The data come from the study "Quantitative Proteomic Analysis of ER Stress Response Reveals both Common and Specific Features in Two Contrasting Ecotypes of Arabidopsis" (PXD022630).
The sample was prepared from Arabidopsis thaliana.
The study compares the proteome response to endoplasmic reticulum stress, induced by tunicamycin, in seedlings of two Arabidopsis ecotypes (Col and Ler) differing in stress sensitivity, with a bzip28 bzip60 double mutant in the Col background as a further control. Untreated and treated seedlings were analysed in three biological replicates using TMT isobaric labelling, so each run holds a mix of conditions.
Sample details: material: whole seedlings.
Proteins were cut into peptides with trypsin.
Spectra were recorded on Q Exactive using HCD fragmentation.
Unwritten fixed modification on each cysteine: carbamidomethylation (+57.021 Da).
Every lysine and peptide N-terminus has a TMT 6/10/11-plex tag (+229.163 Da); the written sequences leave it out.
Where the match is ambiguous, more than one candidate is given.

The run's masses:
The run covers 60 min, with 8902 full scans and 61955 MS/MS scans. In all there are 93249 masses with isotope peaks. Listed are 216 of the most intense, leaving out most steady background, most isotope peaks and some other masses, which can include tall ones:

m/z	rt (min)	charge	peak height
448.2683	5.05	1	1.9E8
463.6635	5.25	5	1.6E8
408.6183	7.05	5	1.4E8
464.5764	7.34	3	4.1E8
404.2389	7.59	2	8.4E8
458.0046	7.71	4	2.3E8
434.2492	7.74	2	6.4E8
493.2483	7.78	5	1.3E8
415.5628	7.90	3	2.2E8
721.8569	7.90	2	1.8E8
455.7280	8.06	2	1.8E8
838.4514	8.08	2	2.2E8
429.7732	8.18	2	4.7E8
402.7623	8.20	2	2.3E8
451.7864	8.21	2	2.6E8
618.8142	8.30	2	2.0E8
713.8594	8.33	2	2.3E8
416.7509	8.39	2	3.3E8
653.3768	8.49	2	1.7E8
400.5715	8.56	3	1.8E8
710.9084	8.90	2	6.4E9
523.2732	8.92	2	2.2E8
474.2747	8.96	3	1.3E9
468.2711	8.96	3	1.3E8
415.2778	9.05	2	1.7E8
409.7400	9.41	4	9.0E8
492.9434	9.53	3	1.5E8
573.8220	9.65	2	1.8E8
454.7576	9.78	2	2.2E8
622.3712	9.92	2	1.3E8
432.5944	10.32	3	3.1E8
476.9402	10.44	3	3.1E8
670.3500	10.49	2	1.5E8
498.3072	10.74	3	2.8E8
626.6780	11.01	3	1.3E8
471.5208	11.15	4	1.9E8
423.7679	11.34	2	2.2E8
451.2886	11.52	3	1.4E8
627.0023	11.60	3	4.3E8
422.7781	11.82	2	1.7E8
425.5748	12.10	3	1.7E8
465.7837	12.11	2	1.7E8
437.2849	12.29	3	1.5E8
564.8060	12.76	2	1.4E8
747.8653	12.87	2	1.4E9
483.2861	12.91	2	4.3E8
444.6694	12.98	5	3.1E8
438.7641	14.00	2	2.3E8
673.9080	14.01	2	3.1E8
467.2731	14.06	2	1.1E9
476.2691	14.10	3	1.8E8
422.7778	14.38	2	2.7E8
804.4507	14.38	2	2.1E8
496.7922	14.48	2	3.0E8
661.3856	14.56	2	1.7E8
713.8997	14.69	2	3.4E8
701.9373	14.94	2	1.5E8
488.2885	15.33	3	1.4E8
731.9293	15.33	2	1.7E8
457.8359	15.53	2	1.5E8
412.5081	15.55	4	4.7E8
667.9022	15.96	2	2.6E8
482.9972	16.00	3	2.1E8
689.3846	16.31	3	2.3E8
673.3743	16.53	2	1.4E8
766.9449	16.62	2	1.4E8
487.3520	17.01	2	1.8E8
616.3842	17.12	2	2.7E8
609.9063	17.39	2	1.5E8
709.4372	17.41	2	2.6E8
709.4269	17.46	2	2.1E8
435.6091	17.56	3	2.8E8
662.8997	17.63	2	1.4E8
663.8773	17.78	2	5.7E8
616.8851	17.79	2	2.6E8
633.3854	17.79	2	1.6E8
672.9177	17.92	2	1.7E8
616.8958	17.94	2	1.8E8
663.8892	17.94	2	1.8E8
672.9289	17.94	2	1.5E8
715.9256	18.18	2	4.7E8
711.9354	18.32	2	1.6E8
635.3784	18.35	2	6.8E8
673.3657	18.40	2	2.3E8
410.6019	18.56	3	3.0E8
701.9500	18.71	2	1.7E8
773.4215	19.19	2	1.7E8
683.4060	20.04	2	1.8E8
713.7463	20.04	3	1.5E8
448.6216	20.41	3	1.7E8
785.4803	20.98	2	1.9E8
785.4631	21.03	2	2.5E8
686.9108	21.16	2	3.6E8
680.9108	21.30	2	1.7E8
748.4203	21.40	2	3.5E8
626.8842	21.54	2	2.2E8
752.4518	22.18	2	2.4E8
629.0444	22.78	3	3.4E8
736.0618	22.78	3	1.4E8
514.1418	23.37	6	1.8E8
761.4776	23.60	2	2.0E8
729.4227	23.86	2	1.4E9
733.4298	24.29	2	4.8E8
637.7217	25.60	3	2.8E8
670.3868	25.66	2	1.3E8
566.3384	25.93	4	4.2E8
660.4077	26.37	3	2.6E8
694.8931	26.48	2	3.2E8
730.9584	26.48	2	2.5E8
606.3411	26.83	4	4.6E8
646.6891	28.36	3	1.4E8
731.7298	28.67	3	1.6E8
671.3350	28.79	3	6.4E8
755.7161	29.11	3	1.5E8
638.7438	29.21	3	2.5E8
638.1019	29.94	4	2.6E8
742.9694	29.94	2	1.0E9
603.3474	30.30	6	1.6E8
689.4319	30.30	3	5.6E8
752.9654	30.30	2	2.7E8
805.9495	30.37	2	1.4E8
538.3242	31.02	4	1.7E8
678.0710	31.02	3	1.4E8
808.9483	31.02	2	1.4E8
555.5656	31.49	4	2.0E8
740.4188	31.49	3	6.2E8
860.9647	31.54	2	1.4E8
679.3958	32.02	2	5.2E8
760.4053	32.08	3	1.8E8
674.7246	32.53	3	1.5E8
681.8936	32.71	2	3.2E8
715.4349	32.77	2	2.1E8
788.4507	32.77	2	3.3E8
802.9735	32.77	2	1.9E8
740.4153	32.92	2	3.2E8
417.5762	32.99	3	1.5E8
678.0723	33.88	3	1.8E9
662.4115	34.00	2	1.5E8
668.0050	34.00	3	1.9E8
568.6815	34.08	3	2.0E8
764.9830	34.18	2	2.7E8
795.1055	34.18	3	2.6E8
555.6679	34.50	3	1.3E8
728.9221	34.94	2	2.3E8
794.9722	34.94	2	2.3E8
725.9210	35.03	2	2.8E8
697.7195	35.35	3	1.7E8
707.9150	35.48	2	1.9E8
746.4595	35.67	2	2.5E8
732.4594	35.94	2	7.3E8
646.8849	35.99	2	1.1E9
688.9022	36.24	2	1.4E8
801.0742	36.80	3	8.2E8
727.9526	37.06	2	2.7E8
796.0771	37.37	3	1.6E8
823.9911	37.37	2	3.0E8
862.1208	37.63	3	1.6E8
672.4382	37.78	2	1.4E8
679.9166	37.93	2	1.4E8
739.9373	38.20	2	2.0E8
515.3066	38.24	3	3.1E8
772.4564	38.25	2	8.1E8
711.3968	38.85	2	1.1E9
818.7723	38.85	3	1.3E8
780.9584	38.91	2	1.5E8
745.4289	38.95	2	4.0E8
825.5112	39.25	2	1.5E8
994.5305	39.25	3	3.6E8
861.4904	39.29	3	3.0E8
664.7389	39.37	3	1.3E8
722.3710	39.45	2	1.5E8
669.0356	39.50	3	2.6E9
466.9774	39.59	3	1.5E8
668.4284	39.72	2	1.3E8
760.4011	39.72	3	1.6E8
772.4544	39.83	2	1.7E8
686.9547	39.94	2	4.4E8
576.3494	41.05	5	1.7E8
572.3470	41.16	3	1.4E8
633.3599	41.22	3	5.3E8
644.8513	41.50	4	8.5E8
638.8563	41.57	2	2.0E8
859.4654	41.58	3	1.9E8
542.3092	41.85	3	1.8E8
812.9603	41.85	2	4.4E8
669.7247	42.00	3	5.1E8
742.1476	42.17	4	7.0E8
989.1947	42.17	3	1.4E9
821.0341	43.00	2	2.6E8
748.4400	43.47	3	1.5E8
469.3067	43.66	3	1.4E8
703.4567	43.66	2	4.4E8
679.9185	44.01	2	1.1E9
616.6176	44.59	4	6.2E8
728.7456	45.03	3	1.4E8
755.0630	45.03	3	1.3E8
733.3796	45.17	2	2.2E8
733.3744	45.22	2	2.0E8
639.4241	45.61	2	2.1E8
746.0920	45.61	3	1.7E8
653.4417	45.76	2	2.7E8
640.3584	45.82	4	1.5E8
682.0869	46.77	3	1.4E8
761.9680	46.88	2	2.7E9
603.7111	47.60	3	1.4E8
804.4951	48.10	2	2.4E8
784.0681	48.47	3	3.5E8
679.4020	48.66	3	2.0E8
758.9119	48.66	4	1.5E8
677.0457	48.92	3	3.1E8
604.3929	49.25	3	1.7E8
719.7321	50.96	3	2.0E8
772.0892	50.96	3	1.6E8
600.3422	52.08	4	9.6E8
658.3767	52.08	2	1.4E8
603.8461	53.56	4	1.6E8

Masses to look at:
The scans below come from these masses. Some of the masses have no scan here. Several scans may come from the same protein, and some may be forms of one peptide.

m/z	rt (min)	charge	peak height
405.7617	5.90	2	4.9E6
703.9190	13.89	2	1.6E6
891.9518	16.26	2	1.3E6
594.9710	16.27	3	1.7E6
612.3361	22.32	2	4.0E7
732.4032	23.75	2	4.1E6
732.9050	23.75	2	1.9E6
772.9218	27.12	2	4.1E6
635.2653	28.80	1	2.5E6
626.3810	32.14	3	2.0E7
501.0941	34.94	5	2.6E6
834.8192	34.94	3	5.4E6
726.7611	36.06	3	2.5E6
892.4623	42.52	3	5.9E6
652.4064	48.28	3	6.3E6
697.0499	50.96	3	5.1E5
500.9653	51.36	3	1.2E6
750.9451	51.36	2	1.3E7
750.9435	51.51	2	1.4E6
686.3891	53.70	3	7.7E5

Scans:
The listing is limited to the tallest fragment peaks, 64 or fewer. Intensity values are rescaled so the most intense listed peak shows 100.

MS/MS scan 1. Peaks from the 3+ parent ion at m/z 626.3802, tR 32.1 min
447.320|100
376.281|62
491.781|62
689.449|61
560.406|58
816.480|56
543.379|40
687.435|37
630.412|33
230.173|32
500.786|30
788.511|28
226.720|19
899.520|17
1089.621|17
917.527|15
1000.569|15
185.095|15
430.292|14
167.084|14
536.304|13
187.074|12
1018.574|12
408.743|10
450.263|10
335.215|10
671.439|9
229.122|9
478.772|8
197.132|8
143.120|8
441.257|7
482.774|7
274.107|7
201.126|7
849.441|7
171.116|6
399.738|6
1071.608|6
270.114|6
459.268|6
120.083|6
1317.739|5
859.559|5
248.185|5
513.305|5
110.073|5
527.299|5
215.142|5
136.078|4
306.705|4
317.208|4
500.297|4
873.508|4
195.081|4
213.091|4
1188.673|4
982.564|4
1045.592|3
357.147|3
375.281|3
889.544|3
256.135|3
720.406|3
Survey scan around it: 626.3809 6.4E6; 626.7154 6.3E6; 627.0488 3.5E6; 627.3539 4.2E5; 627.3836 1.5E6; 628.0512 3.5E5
Assigned peaks: [(143.12, "internal AV-CO"), (171.12, "internal AV"), (187.07, "internal GE"), (201.13, "internal LS"), (229.12, "internal VE"), (230.17, "intact tag"), (274.11, "internal SGE"), (317.21, "b1"), (376.28, "y1"), (430.29, "b2"), (447.32, "y2"), (543.38, "b3"), (560.41, "y3"), (630.41, "b4"), (671.44, "y4-H2O"), (687.44, "b5"), (689.45, "y4"), (816.48, "b6"), (859.56, "y6"), (889.54, "a7"), (899.52, "b7-H2O"), (917.53, "b7"), (1000.57, "b8-H2O"), (1018.57, "b8"), (1071.61, "b9-H2O"), (1089.62, "b9"), (1317.74, "b11")]
Peptide candidates:
- SLLSGETTAVEIAK, 99%

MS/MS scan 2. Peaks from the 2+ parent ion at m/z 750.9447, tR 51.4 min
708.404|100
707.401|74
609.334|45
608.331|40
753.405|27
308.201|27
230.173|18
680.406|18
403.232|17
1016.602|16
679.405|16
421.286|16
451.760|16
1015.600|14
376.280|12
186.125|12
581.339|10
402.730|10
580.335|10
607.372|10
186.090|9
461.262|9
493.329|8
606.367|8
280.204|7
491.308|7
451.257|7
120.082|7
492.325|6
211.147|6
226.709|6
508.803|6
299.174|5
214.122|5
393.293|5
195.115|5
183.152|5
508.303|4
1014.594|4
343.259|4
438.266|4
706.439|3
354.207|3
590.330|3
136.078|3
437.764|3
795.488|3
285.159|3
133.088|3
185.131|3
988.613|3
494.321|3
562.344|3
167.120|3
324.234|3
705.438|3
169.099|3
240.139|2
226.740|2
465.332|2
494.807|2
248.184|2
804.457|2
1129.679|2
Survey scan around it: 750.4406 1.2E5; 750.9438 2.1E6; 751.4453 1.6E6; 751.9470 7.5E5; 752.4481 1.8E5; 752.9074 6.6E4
Assigned peaks: [(120.08, "Imm-F"), (230.17, "intact tag"), (285.16, "y3-H2O"), (299.17, "internal LAN"), (308.20, "internal PPL"), (324.23, "internal PLL"), (421.29, "internal PPLL"), (461.26, "b3"), (492.33, "internal PPLLA"), (580.34, "a4"), (606.37, "internal PPLLAN"), (608.33, "b4"), (679.41, "a5"), (680.41, "y7-NH3"), (707.40, "b5"), (804.46, "b6"), (1014.59, "b8")]
Peptide candidates:
- GSSFVPPLLANVA, 90%

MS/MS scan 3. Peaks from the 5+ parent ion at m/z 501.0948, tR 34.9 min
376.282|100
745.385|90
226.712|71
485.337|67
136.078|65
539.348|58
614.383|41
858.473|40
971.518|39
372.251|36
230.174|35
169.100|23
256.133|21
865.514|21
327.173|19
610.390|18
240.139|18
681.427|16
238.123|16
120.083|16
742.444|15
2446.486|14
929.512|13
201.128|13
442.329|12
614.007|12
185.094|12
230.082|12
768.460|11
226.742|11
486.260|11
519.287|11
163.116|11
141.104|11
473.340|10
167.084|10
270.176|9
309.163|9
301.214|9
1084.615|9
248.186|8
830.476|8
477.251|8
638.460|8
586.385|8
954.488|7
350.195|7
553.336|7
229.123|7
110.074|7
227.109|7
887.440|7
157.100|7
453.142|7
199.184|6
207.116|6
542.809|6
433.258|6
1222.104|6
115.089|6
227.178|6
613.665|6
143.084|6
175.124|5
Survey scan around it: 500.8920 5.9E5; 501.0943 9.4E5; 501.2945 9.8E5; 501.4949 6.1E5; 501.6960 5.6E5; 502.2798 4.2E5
Assigned peaks: [(115.09, "internal AA-CO"), (136.08, "Imm-Y"), (141.10, "internal PA-CO"), (143.08, "internal AA"), (157.10, "internal SP-CO"), (167.08, "internal SP-H2O"), (169.10, "internal PA"), (185.09, "internal SP"), (199.18, "internal IL-CO"), (201.13, "internal IS"), (227.18, "internal IL"), (229.12, "internal DI"), (230.08, "internal ND"), (230.17, "intact tag"), (238.12, "internal SPA-H2O"), (240.14, "internal PAA"), (256.13, "internal SPA"), (270.18, "y2++"), (301.21, "b1"), (327.17, "internal SPAA"), (372.25, "b2"), (376.28, "y1"), (433.26, "y6++"), (485.34, "b3"), (539.35, "y2"), (586.39, "a4"), (610.39, "y3"), (614.38, "b4"), (681.43, "y4"), (742.44, "b5"), (768.46, "y5"), (865.51, "y6"), (954.49, "b7-NH3"), (971.52, "b7")]
Peptide candidates:
- AALEQNDILISPAAPSAAYK, 99%

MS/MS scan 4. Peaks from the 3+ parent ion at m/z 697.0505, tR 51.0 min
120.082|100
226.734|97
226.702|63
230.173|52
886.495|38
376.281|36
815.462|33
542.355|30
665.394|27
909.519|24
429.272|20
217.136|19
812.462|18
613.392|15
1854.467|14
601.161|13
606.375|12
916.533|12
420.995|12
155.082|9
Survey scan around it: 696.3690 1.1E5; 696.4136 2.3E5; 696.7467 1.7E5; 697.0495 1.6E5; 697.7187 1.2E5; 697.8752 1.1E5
Assigned peaks: [(120.08, "Imm-F"), (230.17, "intact tag"), (376.28, "y1"), (429.27, "b3"), (542.36, "b4"), (613.39, "b5"), (665.39, "y3"), (812.46, "y4"), (815.46, "b7"), (886.50, "b8"), (909.52, "y5")]
Peptide candidates:
- GAALASDAFFPFAW(+31.99)K, 90%

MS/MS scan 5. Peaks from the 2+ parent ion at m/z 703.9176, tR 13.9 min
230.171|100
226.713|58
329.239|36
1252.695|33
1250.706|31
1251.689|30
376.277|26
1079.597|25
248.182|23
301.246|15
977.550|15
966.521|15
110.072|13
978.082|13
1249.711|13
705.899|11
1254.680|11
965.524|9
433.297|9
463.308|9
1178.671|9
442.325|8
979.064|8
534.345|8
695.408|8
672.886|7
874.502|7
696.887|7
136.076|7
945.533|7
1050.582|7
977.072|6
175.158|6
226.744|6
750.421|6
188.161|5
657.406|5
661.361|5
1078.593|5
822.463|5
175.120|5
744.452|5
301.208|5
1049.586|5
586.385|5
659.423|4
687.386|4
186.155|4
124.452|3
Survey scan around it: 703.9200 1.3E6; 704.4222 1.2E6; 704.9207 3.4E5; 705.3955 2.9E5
Assigned peaks: [(230.17, "intact tag"), (301.25, "a1"), (329.24, "b1"), (376.28, "y1"), (442.33, "b2"), (463.31, "y2"), (534.35, "y3"), (586.39, "b4"), (657.41, "b5"), (695.41, "parent-NH3++"), (744.45, "b6"), (750.42, "y5"), (965.52, "y8"), (1078.59, "y9")]
Peptide candidates:
- VLGSASEASK, 90%

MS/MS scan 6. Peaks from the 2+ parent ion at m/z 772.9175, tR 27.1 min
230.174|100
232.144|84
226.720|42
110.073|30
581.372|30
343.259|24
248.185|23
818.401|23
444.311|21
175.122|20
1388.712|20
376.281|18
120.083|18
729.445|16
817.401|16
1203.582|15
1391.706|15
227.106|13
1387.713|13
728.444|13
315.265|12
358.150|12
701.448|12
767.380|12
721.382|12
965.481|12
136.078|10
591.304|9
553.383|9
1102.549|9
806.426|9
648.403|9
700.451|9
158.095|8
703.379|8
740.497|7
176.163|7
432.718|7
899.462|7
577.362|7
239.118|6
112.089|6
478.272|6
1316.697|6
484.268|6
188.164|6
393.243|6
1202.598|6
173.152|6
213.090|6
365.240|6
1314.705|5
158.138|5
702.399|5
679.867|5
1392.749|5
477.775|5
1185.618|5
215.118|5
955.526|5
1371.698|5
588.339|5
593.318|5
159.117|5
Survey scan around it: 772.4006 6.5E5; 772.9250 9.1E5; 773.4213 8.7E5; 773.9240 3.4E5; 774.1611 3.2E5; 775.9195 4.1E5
Assigned peaks: [(110.07, "Imm-H"), (112.09, "Imm-R-NH3"), (120.08, "Imm-F"), (158.10, "y1-NH3"), (175.12, "y1"), (215.12, "y2-NH3"), (230.17, "intact tag"), (232.14, "y2"), (315.27, "a1"), (343.26, "b1"), (358.15, "internal PEM"), (444.31, "b2"), (477.78, "b6++"), (553.38, "a3"), (581.37, "b3"), (591.30, "y5"), (700.45, "a4"), (728.44, "b4"), (817.40, "y7")]
Peptide candidates:
- LTHFPEMLDGR, 99%

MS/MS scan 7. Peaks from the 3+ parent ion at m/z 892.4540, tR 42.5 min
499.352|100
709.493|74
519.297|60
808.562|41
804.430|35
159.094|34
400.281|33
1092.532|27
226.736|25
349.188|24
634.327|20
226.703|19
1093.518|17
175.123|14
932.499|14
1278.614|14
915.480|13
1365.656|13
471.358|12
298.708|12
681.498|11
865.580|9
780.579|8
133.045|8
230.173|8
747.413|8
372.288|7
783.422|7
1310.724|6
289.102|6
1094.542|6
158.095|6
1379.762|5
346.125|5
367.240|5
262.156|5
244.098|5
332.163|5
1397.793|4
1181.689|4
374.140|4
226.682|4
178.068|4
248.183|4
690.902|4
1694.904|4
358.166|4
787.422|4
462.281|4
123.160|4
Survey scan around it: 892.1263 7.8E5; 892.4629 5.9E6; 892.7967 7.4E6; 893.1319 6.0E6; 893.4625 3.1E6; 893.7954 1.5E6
Assigned peaks: no ion series assigned
Peptide candidates: not identified

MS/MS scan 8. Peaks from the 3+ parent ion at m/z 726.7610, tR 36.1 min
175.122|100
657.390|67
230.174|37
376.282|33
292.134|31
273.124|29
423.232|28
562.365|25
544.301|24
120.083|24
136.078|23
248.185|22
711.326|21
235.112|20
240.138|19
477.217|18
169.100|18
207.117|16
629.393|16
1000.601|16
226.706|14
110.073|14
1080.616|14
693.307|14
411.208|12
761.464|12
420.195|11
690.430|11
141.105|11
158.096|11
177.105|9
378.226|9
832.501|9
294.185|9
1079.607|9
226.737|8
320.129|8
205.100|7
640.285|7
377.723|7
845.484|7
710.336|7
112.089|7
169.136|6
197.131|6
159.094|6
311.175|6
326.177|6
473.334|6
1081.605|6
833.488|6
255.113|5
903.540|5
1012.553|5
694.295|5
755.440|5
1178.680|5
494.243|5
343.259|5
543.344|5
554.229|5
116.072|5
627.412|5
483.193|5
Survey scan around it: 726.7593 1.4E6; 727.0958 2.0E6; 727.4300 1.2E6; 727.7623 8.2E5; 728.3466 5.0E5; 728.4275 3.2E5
Assigned peaks: [(159.09, "Imm-W"), (230.17, "intact tag"), (240.14, "internal PAA"), (294.19, "internal PPV"), (311.18, "internal PAAA"), (326.18, "internal PVE"), (376.28, "y1"), (423.23, "internal PPVE"), (544.30, "b3"), (562.37, "y2"), (629.39, "a4"), (657.39, "b4"), (690.43, "y3"), (761.46, "y4"), (832.50, "y5"), (833.49, "b6-H2O"), (903.54, "y6"), (1000.60, "y7"), (1079.61, "b8"), (1178.68, "b9")]
Peptide candidates:
- QEGLPPVEVPAAAQWK, 99%

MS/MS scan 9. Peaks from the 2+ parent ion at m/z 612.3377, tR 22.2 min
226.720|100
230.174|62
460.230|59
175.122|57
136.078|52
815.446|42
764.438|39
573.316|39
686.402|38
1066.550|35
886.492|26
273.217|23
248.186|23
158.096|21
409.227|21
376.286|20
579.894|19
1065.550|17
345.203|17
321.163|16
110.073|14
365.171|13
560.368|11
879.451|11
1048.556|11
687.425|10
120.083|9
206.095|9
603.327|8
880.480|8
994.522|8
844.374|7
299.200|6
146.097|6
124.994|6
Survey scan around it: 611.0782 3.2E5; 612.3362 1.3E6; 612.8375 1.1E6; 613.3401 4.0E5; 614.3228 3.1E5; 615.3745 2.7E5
Assigned peaks: [(136.08, "Imm-Y"), (158.10, "y1-NH3"), (175.12, "y1"), (230.17, "intact tag"), (321.16, "y2-NH3"), (345.20, "b1"), (409.23, "y3"), (460.23, "b2"), (573.32, "b3"), (603.33, "parent-H2O++"), (686.40, "b4"), (764.44, "y6"), (815.45, "b5"), (886.49, "b6")]
Peptide candidates:
- DDILEAYR, 99%

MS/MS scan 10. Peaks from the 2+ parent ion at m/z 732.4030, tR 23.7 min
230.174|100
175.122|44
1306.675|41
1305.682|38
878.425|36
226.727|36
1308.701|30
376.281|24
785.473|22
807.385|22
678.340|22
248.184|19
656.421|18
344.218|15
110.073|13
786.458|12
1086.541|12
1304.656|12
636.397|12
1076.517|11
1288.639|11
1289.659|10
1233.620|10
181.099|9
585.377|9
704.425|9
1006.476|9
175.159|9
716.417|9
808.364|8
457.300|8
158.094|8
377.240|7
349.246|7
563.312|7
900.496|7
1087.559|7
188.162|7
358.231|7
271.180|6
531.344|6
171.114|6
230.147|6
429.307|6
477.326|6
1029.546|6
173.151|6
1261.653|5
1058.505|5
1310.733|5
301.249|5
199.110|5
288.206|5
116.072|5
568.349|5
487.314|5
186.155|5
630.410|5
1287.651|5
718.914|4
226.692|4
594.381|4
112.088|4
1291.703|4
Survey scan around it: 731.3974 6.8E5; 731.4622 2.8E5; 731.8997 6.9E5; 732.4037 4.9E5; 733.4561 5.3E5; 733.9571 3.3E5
Assigned peaks: [(112.09, "Imm-R-NH3"), (158.09, "y1-NH3"), (175.12, "y1"), (230.17, "intact tag"), (271.18, "y2-NH3"), (288.21, "y2"), (349.25, "a1"), (377.24, "b1"), (563.31, "b3"), (568.35, "y5-NH3"), (585.38, "y5"), (656.42, "y6"), (678.34, "b4"), (785.47, "y7"), (807.39, "b5"), (878.43, "b6"), (900.50, "y8"), (1029.55, "y9"), (1058.51, "b8-H2O"), (1076.52, "b8"), (1086.54, "y10"), (1087.56, "y10 isotope"), (1288.64, "b10"), (1289.66, "b10 isotope")]
Peptide candidates:
- FGEDEAPTVLR with an M+1 precursor, 99%

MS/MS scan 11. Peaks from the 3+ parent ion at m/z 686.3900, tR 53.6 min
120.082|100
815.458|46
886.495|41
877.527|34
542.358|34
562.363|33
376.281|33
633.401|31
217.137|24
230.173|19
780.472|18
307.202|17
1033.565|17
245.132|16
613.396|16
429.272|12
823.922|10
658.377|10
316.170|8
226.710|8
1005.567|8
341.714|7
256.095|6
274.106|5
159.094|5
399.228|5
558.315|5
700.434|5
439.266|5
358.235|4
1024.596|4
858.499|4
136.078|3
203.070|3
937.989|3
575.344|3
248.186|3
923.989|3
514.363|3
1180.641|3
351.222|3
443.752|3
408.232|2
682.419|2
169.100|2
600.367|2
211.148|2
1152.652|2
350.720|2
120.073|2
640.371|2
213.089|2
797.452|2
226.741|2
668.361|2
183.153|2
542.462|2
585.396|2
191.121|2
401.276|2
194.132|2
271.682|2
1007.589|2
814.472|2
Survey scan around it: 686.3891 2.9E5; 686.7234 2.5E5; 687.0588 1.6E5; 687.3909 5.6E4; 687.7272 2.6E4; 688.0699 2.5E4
Relative to scan 4, the neutral mass is about 31.98 Da lighter. Shared peaks include scan 4's b3, b4, b5, b7, b8 and y1. Shifted by that mass: that scan's y3 to 633.40, y4 to 780.47, y5 to 877.53.
Assigned peaks: [(120.08, "Imm-F"), (159.09, "Imm-W"), (203.07, "internal SD"), (217.14, "internal FP-CO"), (230.17, "intact tag"), (245.13, "internal FP"), (256.10, "internal ASD-H2O"), (274.11, "internal ASD"), (316.17, "internal PFA"), (358.24, "b2"), (376.28, "y1"), (401.28, "a3"), (429.27, "b3"), (439.27, "y5++"), (514.36, "a4"), (542.36, "b4"), (562.36, "y2"), (585.40, "a5"), (613.40, "b5"), (633.40, "y3"), (682.42, "b6-H2O"), (700.43, "b6"), (780.47, "y4"), (797.45, "b7-H2O"), (815.46, "b7"), (858.50, "a8"), (877.53, "y5"), (886.50, "b8"), (1005.57, "a9"), (1024.60, "y6"), (1033.57, "b9"), (1152.65, "a10"), (1180.64, "b10")]
Peptide candidates:
- GAALASDAFFPFAWK, 99%

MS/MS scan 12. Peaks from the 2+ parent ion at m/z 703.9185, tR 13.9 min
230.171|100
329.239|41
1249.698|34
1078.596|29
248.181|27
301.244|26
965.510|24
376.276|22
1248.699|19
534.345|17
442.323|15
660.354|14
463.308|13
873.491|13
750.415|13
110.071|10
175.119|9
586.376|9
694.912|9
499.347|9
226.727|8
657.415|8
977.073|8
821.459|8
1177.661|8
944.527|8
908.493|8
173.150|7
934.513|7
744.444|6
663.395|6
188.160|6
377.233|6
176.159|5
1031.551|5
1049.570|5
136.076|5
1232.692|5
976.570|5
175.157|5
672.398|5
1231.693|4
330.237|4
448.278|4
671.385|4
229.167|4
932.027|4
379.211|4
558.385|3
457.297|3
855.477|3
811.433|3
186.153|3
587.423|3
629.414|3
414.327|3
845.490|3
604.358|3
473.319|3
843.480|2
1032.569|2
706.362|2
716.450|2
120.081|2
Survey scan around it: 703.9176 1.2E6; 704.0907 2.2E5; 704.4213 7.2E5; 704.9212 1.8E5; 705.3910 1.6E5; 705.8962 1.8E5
Same precursor as scan 5 and at about the same time. Recurring here: scan 5's b5, b6, y1, y2, y3, y5, y8 and y9.
Assigned peaks: [(230.17, "intact tag"), (301.24, "a1"), (329.24, "b1"), (330.24, "b1 isotope"), (376.28, "y1"), (414.33, "a2"), (442.32, "b2"), (463.31, "y2"), (499.35, "b3"), (534.35, "y3"), (558.39, "a4"), (586.38, "b4"), (629.41, "a5"), (657.42, "b5"), (663.40, "y4"), (694.91, "parent-H2O++"), (716.45, "a6"), (744.44, "b6"), (750.42, "y5"), (821.46, "y6"), (845.49, "a7"), (855.48, "b7-H2O"), (873.49, "b7"), (908.49, "y7"), (944.53, "b8"), (965.51, "y8"), (1031.55, "b9"), (1032.57, "b9 isotope"), (1078.60, "y9")]
Peptide candidates:
- VLGSASEASK, 90%

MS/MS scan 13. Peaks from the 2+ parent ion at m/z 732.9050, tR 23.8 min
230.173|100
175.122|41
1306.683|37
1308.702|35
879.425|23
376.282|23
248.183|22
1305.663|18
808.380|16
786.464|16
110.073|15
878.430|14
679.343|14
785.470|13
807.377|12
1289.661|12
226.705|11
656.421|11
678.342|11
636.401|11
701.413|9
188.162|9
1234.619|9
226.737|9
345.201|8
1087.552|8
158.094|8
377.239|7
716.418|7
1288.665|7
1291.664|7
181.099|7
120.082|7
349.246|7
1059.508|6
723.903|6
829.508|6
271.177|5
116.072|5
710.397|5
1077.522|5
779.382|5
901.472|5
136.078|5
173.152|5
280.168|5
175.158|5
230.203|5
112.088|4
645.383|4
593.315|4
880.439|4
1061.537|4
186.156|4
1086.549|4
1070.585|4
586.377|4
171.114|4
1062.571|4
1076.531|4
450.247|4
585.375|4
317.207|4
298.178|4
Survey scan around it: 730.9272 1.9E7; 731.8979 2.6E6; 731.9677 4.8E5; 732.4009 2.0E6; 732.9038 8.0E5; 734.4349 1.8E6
Assigned peaks: [(112.09, "Imm-R-NH3"), (120.08, "Imm-F"), (158.09, "y1-NH3"), (175.12, "y1"), (230.17, "intact tag"), (271.18, "y2-NH3"), (280.17, "internal PTV-H2O"), (298.18, "internal PTV"), (349.25, "a1"), (377.24, "b1"), (585.38, "y5"), (586.38, "y5 isotope"), (656.42, "y6"), (678.34, "b4"), (679.34, "b4 isotope"), (779.38, "a5"), (785.47, "y7"), (786.46, "y7 isotope"), (807.38, "b5"), (808.38, "b5 isotope"), (878.43, "b6"), (879.43, "b6 isotope"), (880.44, "b6 2nd isotope"), (1076.53, "b8"), (1077.52, "b8 isotope"), (1086.55, "y10"), (1087.55, "y10 isotope"), (1288.67, "b10"), (1289.66, "b10 isotope")]
Peptide candidates:
- FGEDEAPTVLR with an M+2 precursor, 99%

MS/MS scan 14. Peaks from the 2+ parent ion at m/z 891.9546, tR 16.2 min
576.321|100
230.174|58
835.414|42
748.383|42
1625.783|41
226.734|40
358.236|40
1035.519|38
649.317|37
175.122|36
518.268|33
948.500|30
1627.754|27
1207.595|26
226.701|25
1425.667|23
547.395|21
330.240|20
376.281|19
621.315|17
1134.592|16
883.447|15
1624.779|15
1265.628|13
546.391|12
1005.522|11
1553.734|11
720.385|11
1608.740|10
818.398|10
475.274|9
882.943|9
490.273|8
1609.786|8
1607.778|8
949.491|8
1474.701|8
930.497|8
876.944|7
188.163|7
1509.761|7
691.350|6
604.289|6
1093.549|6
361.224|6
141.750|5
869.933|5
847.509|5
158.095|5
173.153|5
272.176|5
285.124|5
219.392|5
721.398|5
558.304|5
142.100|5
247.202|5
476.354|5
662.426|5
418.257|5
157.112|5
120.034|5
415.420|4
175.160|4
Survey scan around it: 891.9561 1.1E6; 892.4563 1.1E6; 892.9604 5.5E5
Assigned peaks: [(157.11, "y1-H2O"), (158.10, "y1-NH3"), (175.12, "y1"), (230.17, "intact tag"), (330.24, "a1"), (358.24, "b1"), (361.22, "y3"), (418.26, "y4"), (475.27, "y5"), (490.27, "a2"), (518.27, "b2"), (558.30, "y6-H2O"), (576.32, "y6"), (621.32, "a3"), (649.32, "b3"), (691.35, "y7"), (720.39, "a4"), (721.40, "a4 isotope"), (748.38, "b4"), (818.40, "b5-NH3"), (835.41, "b5"), (882.94, "parent-H2O++"), (883.45, "parent-NH3++"), (930.50, "b6-H2O"), (948.50, "b6"), (949.49, "b6 isotope"), (1005.52, "b7"), (1035.52, "y11"), (1134.59, "y12"), (1207.60, "b9"), (1265.63, "y13"), (1425.67, "y14")]
Peptide candidates:
- QCMVSLGSDTGGSVR, 99%

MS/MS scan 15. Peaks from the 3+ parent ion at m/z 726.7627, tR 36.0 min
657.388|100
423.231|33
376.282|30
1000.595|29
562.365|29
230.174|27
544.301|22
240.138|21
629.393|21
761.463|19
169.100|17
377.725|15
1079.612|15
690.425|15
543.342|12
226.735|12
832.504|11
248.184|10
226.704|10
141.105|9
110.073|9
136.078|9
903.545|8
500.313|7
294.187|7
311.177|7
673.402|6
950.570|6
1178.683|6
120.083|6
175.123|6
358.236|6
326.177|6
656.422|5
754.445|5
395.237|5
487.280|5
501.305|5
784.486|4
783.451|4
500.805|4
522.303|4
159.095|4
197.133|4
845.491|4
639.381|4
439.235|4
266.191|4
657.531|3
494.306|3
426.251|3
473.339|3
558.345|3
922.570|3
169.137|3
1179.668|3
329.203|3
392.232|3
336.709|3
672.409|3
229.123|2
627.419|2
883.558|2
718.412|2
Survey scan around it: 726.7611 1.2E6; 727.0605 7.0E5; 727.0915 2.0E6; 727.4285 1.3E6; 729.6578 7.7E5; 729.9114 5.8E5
The same precursor as scan 8 and at about the same time. Recurring here: that scan's b9, y1, y2, y3, y4, y5, y6 and y7.
Assigned peaks: [(141.11, "internal PA-CO"), (159.10, "Imm-W"), (169.10, "internal PA"), (169.14, "internal PV-CO"), (197.13, "internal PV"), (229.12, "internal VE"), (230.17, "intact tag"), (240.14, "internal PAA"), (294.19, "internal PPV"), (311.18, "internal PAAA"), (326.18, "internal PVE"), (358.24, "b1"), (376.28, "y1"), (423.23, "internal PPVE"), (439.24, "internal PAAAQ"), (487.28, "b2"), (500.81, "y7++"), (501.31, "y7++ isotope"), (522.30, "internal PPVEV"), (544.30, "b3"), (562.37, "y2"), (629.39, "a4"), (639.38, "b4-H2O"), (657.39, "b4"), (672.41, "y3-H2O"), (673.40, "y3-NH3"), (690.43, "y3"), (754.45, "b5"), (761.46, "y4"), (832.50, "y5"), (903.55, "y6"), (922.57, "a7"), (950.57, "b7"), (1000.60, "y7"), (1079.61, "b8"), (1178.68, "b9"), (1179.67, "b9 isotope")]
Peptide candidates:
- QEGLPPVEVPAAAQWK, 99%

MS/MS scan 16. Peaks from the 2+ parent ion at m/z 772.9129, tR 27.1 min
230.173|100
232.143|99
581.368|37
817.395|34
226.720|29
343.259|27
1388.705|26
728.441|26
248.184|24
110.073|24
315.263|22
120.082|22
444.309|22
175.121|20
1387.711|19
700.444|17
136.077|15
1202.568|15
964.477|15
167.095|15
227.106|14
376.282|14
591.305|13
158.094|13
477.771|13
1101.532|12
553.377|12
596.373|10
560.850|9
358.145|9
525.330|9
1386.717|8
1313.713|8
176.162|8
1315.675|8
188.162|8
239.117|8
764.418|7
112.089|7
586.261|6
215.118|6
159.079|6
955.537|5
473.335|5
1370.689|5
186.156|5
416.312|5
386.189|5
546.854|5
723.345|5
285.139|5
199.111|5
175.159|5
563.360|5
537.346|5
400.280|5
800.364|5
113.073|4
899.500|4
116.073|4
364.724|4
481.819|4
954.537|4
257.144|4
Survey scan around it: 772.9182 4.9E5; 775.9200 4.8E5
The same precursor as scan 6 and at about the same time. Recurring here: that scan's b2, b3, b4, b6++, y1, y2, y5 and y7.
Assigned peaks: [(110.07, "Imm-H"), (112.09, "Imm-R-NH3"), (120.08, "Imm-F"), (158.09, "y1-NH3"), (175.12, "y1"), (199.11, "internal PE-CO"), (215.12, "y2-NH3"), (227.11, "internal PE"), (230.17, "intact tag"), (232.14, "y2"), (239.12, "internal TH"), (257.14, "internal HF-CO"), (285.14, "internal HF"), (315.26, "a1"), (343.26, "b1"), (358.15, "internal PEM"), (386.19, "internal THF"), (416.31, "a2"), (444.31, "b2"), (477.77, "b6++"), (553.38, "a3"), (563.36, "b3-H2O"), (581.37, "b3"), (586.26, "internal PEMLD"), (591.31, "y5"), (700.44, "a4"), (728.44, "b4"), (764.42, "parent-NH3++"), (800.36, "y7-NH3"), (817.40, "y7"), (954.54, "b6"), (964.48, "y8"), (1101.53, "y9"), (1202.57, "y10"), (1313.71, "b9")]
Peptide candidates:
- LTHFPEMLDGR, 99%

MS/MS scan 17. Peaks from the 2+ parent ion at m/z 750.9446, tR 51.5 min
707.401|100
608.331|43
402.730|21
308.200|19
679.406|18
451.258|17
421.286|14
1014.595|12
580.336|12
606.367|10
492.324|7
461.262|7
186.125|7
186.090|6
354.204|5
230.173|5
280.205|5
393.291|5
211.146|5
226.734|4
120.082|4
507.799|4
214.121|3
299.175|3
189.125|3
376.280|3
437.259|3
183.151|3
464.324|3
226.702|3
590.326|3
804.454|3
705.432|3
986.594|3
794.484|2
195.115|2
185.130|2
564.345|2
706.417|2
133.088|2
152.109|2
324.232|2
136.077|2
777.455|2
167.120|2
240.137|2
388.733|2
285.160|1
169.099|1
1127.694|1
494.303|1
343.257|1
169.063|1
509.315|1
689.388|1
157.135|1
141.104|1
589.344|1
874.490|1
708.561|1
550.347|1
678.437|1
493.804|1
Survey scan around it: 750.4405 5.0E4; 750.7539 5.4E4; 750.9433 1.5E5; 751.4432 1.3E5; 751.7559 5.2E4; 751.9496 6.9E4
The same precursor as scan 2 and at about the same time. The peaks in common include that scan's b3, b4, b5, b6 and b8.
Assigned peaks: [(120.08, "Imm-F"), (157.14, "internal LA-CO"), (167.12, "internal PP-CO"), (183.15, "internal PL-CO"), (185.13, "internal LA"), (186.09, "internal AN"), (186.13, "internal NV-CO"), (189.13, "y2"), (195.12, "internal PP"), (211.15, "internal PL"), (214.12, "internal NV"), (230.17, "intact tag"), (285.16, "y3-H2O"), (299.18, "internal LAN"), (308.20, "internal PPL"), (324.23, "internal PLL"), (421.29, "internal PPLL"), (461.26, "b3"), (492.32, "internal PPLLA"), (509.32, "internal PLLAN"), (580.34, "a4"), (590.33, "b4-H2O"), (606.37, "internal PPLLAN"), (608.33, "b4"), (679.41, "a5"), (689.39, "b5-H2O"), (707.40, "b5"), (777.46, "y8-NH3"), (794.48, "y8"), (804.45, "b6"), (986.59, "a8"), (1014.60, "b8")]
Peptide candidates:
- GSSFVPPLLANVA, 99%

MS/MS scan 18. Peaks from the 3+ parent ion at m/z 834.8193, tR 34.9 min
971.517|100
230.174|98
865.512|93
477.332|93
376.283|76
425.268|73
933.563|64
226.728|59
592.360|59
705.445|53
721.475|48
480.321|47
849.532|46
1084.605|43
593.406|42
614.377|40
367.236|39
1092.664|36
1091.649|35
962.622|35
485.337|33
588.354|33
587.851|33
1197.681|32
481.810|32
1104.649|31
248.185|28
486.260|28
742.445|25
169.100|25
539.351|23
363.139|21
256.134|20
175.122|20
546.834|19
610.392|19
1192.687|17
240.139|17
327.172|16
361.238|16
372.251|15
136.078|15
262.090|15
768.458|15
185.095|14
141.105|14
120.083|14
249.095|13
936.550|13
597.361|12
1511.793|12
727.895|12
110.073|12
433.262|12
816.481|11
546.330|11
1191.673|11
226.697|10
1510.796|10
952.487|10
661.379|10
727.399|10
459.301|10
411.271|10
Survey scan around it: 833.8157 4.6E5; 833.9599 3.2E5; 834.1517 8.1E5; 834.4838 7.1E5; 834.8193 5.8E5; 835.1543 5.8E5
Assigned peaks: [(136.08, "Imm-Y"), (230.17, "intact tag"), (240.14, "internal PAA"), (256.13, "internal SPA"), (327.17, "internal SPAA"), (372.25, "b2"), (376.28, "y1"), (411.27, "internal LISP"), (433.26, "y6++"), (485.34, "b3"), (539.35, "y2"), (610.39, "y3"), (614.38, "b4"), (742.45, "b5"), (768.46, "y5"), (865.51, "y6"), (936.55, "y7"), (971.52, "b7"), (1084.61, "b8"), (1104.65, "y9"), (1191.67, "y10"), (1192.69, "y10 isotope"), (1197.68, "b9")]
Peptide candidates:
- AALEQNDILISPAAPSAAYK with an M+1 precursor, 99%

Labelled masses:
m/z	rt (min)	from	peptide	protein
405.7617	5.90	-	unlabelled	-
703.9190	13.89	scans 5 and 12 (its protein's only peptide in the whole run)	VLGSASEASK	PME17 (rests on one peptide)
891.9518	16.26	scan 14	QCMVSLGSDTGGSVR	GATA
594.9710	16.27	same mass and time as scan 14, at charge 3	QCMVSLGSDTGGSVR	GATA
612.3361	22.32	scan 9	DDILEAYR	MGS-like domain-containing protein (A0A5S9X4B6)
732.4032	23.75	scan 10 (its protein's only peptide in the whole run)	FGEDEAPTVLR with an M+1 precursor	TIP41L (rests on one peptide)
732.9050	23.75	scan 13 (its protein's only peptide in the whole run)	FGEDEAPTVLR with an M+2 precursor	TIP41L (rests on one peptide)
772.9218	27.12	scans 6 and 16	LTHFPEMLDGR	MGS-like domain-containing protein (A0A5S9X4B6)
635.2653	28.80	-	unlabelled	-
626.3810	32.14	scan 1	SLLSGETTAVEIAK	GATA
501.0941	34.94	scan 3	AALEQNDILISPAAPSAAYK	GATA
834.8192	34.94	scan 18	AALEQNDILISPAAPSAAYK with an M+1 precursor	GATA
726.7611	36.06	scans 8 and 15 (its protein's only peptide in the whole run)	QEGLPPVEVPAAAQWK	TIP41L (rests on one peptide)
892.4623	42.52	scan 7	unlabelled	-
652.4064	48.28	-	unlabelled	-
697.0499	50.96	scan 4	GAALASDAFFPFAW(+31.99)K	MGS-like domain-containing protein (A0A5S9X4B6)
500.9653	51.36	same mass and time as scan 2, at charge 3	GSSFVPPLLANVA	GATA
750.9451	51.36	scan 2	GSSFVPPLLANVA	GATA
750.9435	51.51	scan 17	GSSFVPPLLANVA	GATA
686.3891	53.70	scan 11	GAALASDAFFPFAWK	MGS-like domain-containing protein (A0A5S9X4B6)

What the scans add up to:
- Scans 1, 2, 3, 14, 17 and 18: 4 peptides of Glutamyl-tRNA(Gln) amidotransferase subunit A, chloroplastic/mitochondrial (GATA, Q9LI77). These scans cover residues 52-65, 203-217, 434-453 and 525-537 of its 537 residues.
- Scans 4, 6, 9, 11 and 16: 3 peptides of MGS-like domain-containing protein (At2g35040, A0A5S9X4B6). These scans cover residues 121-131, 358-365 and 535-549 of its 596 residues.
- Scans 8, 10, 13 and 15: 2 peptides of TIP41-like protein (TIP41L, Q8VXY4). These scans cover residues 91-106 and 230-240 of its 290 residues.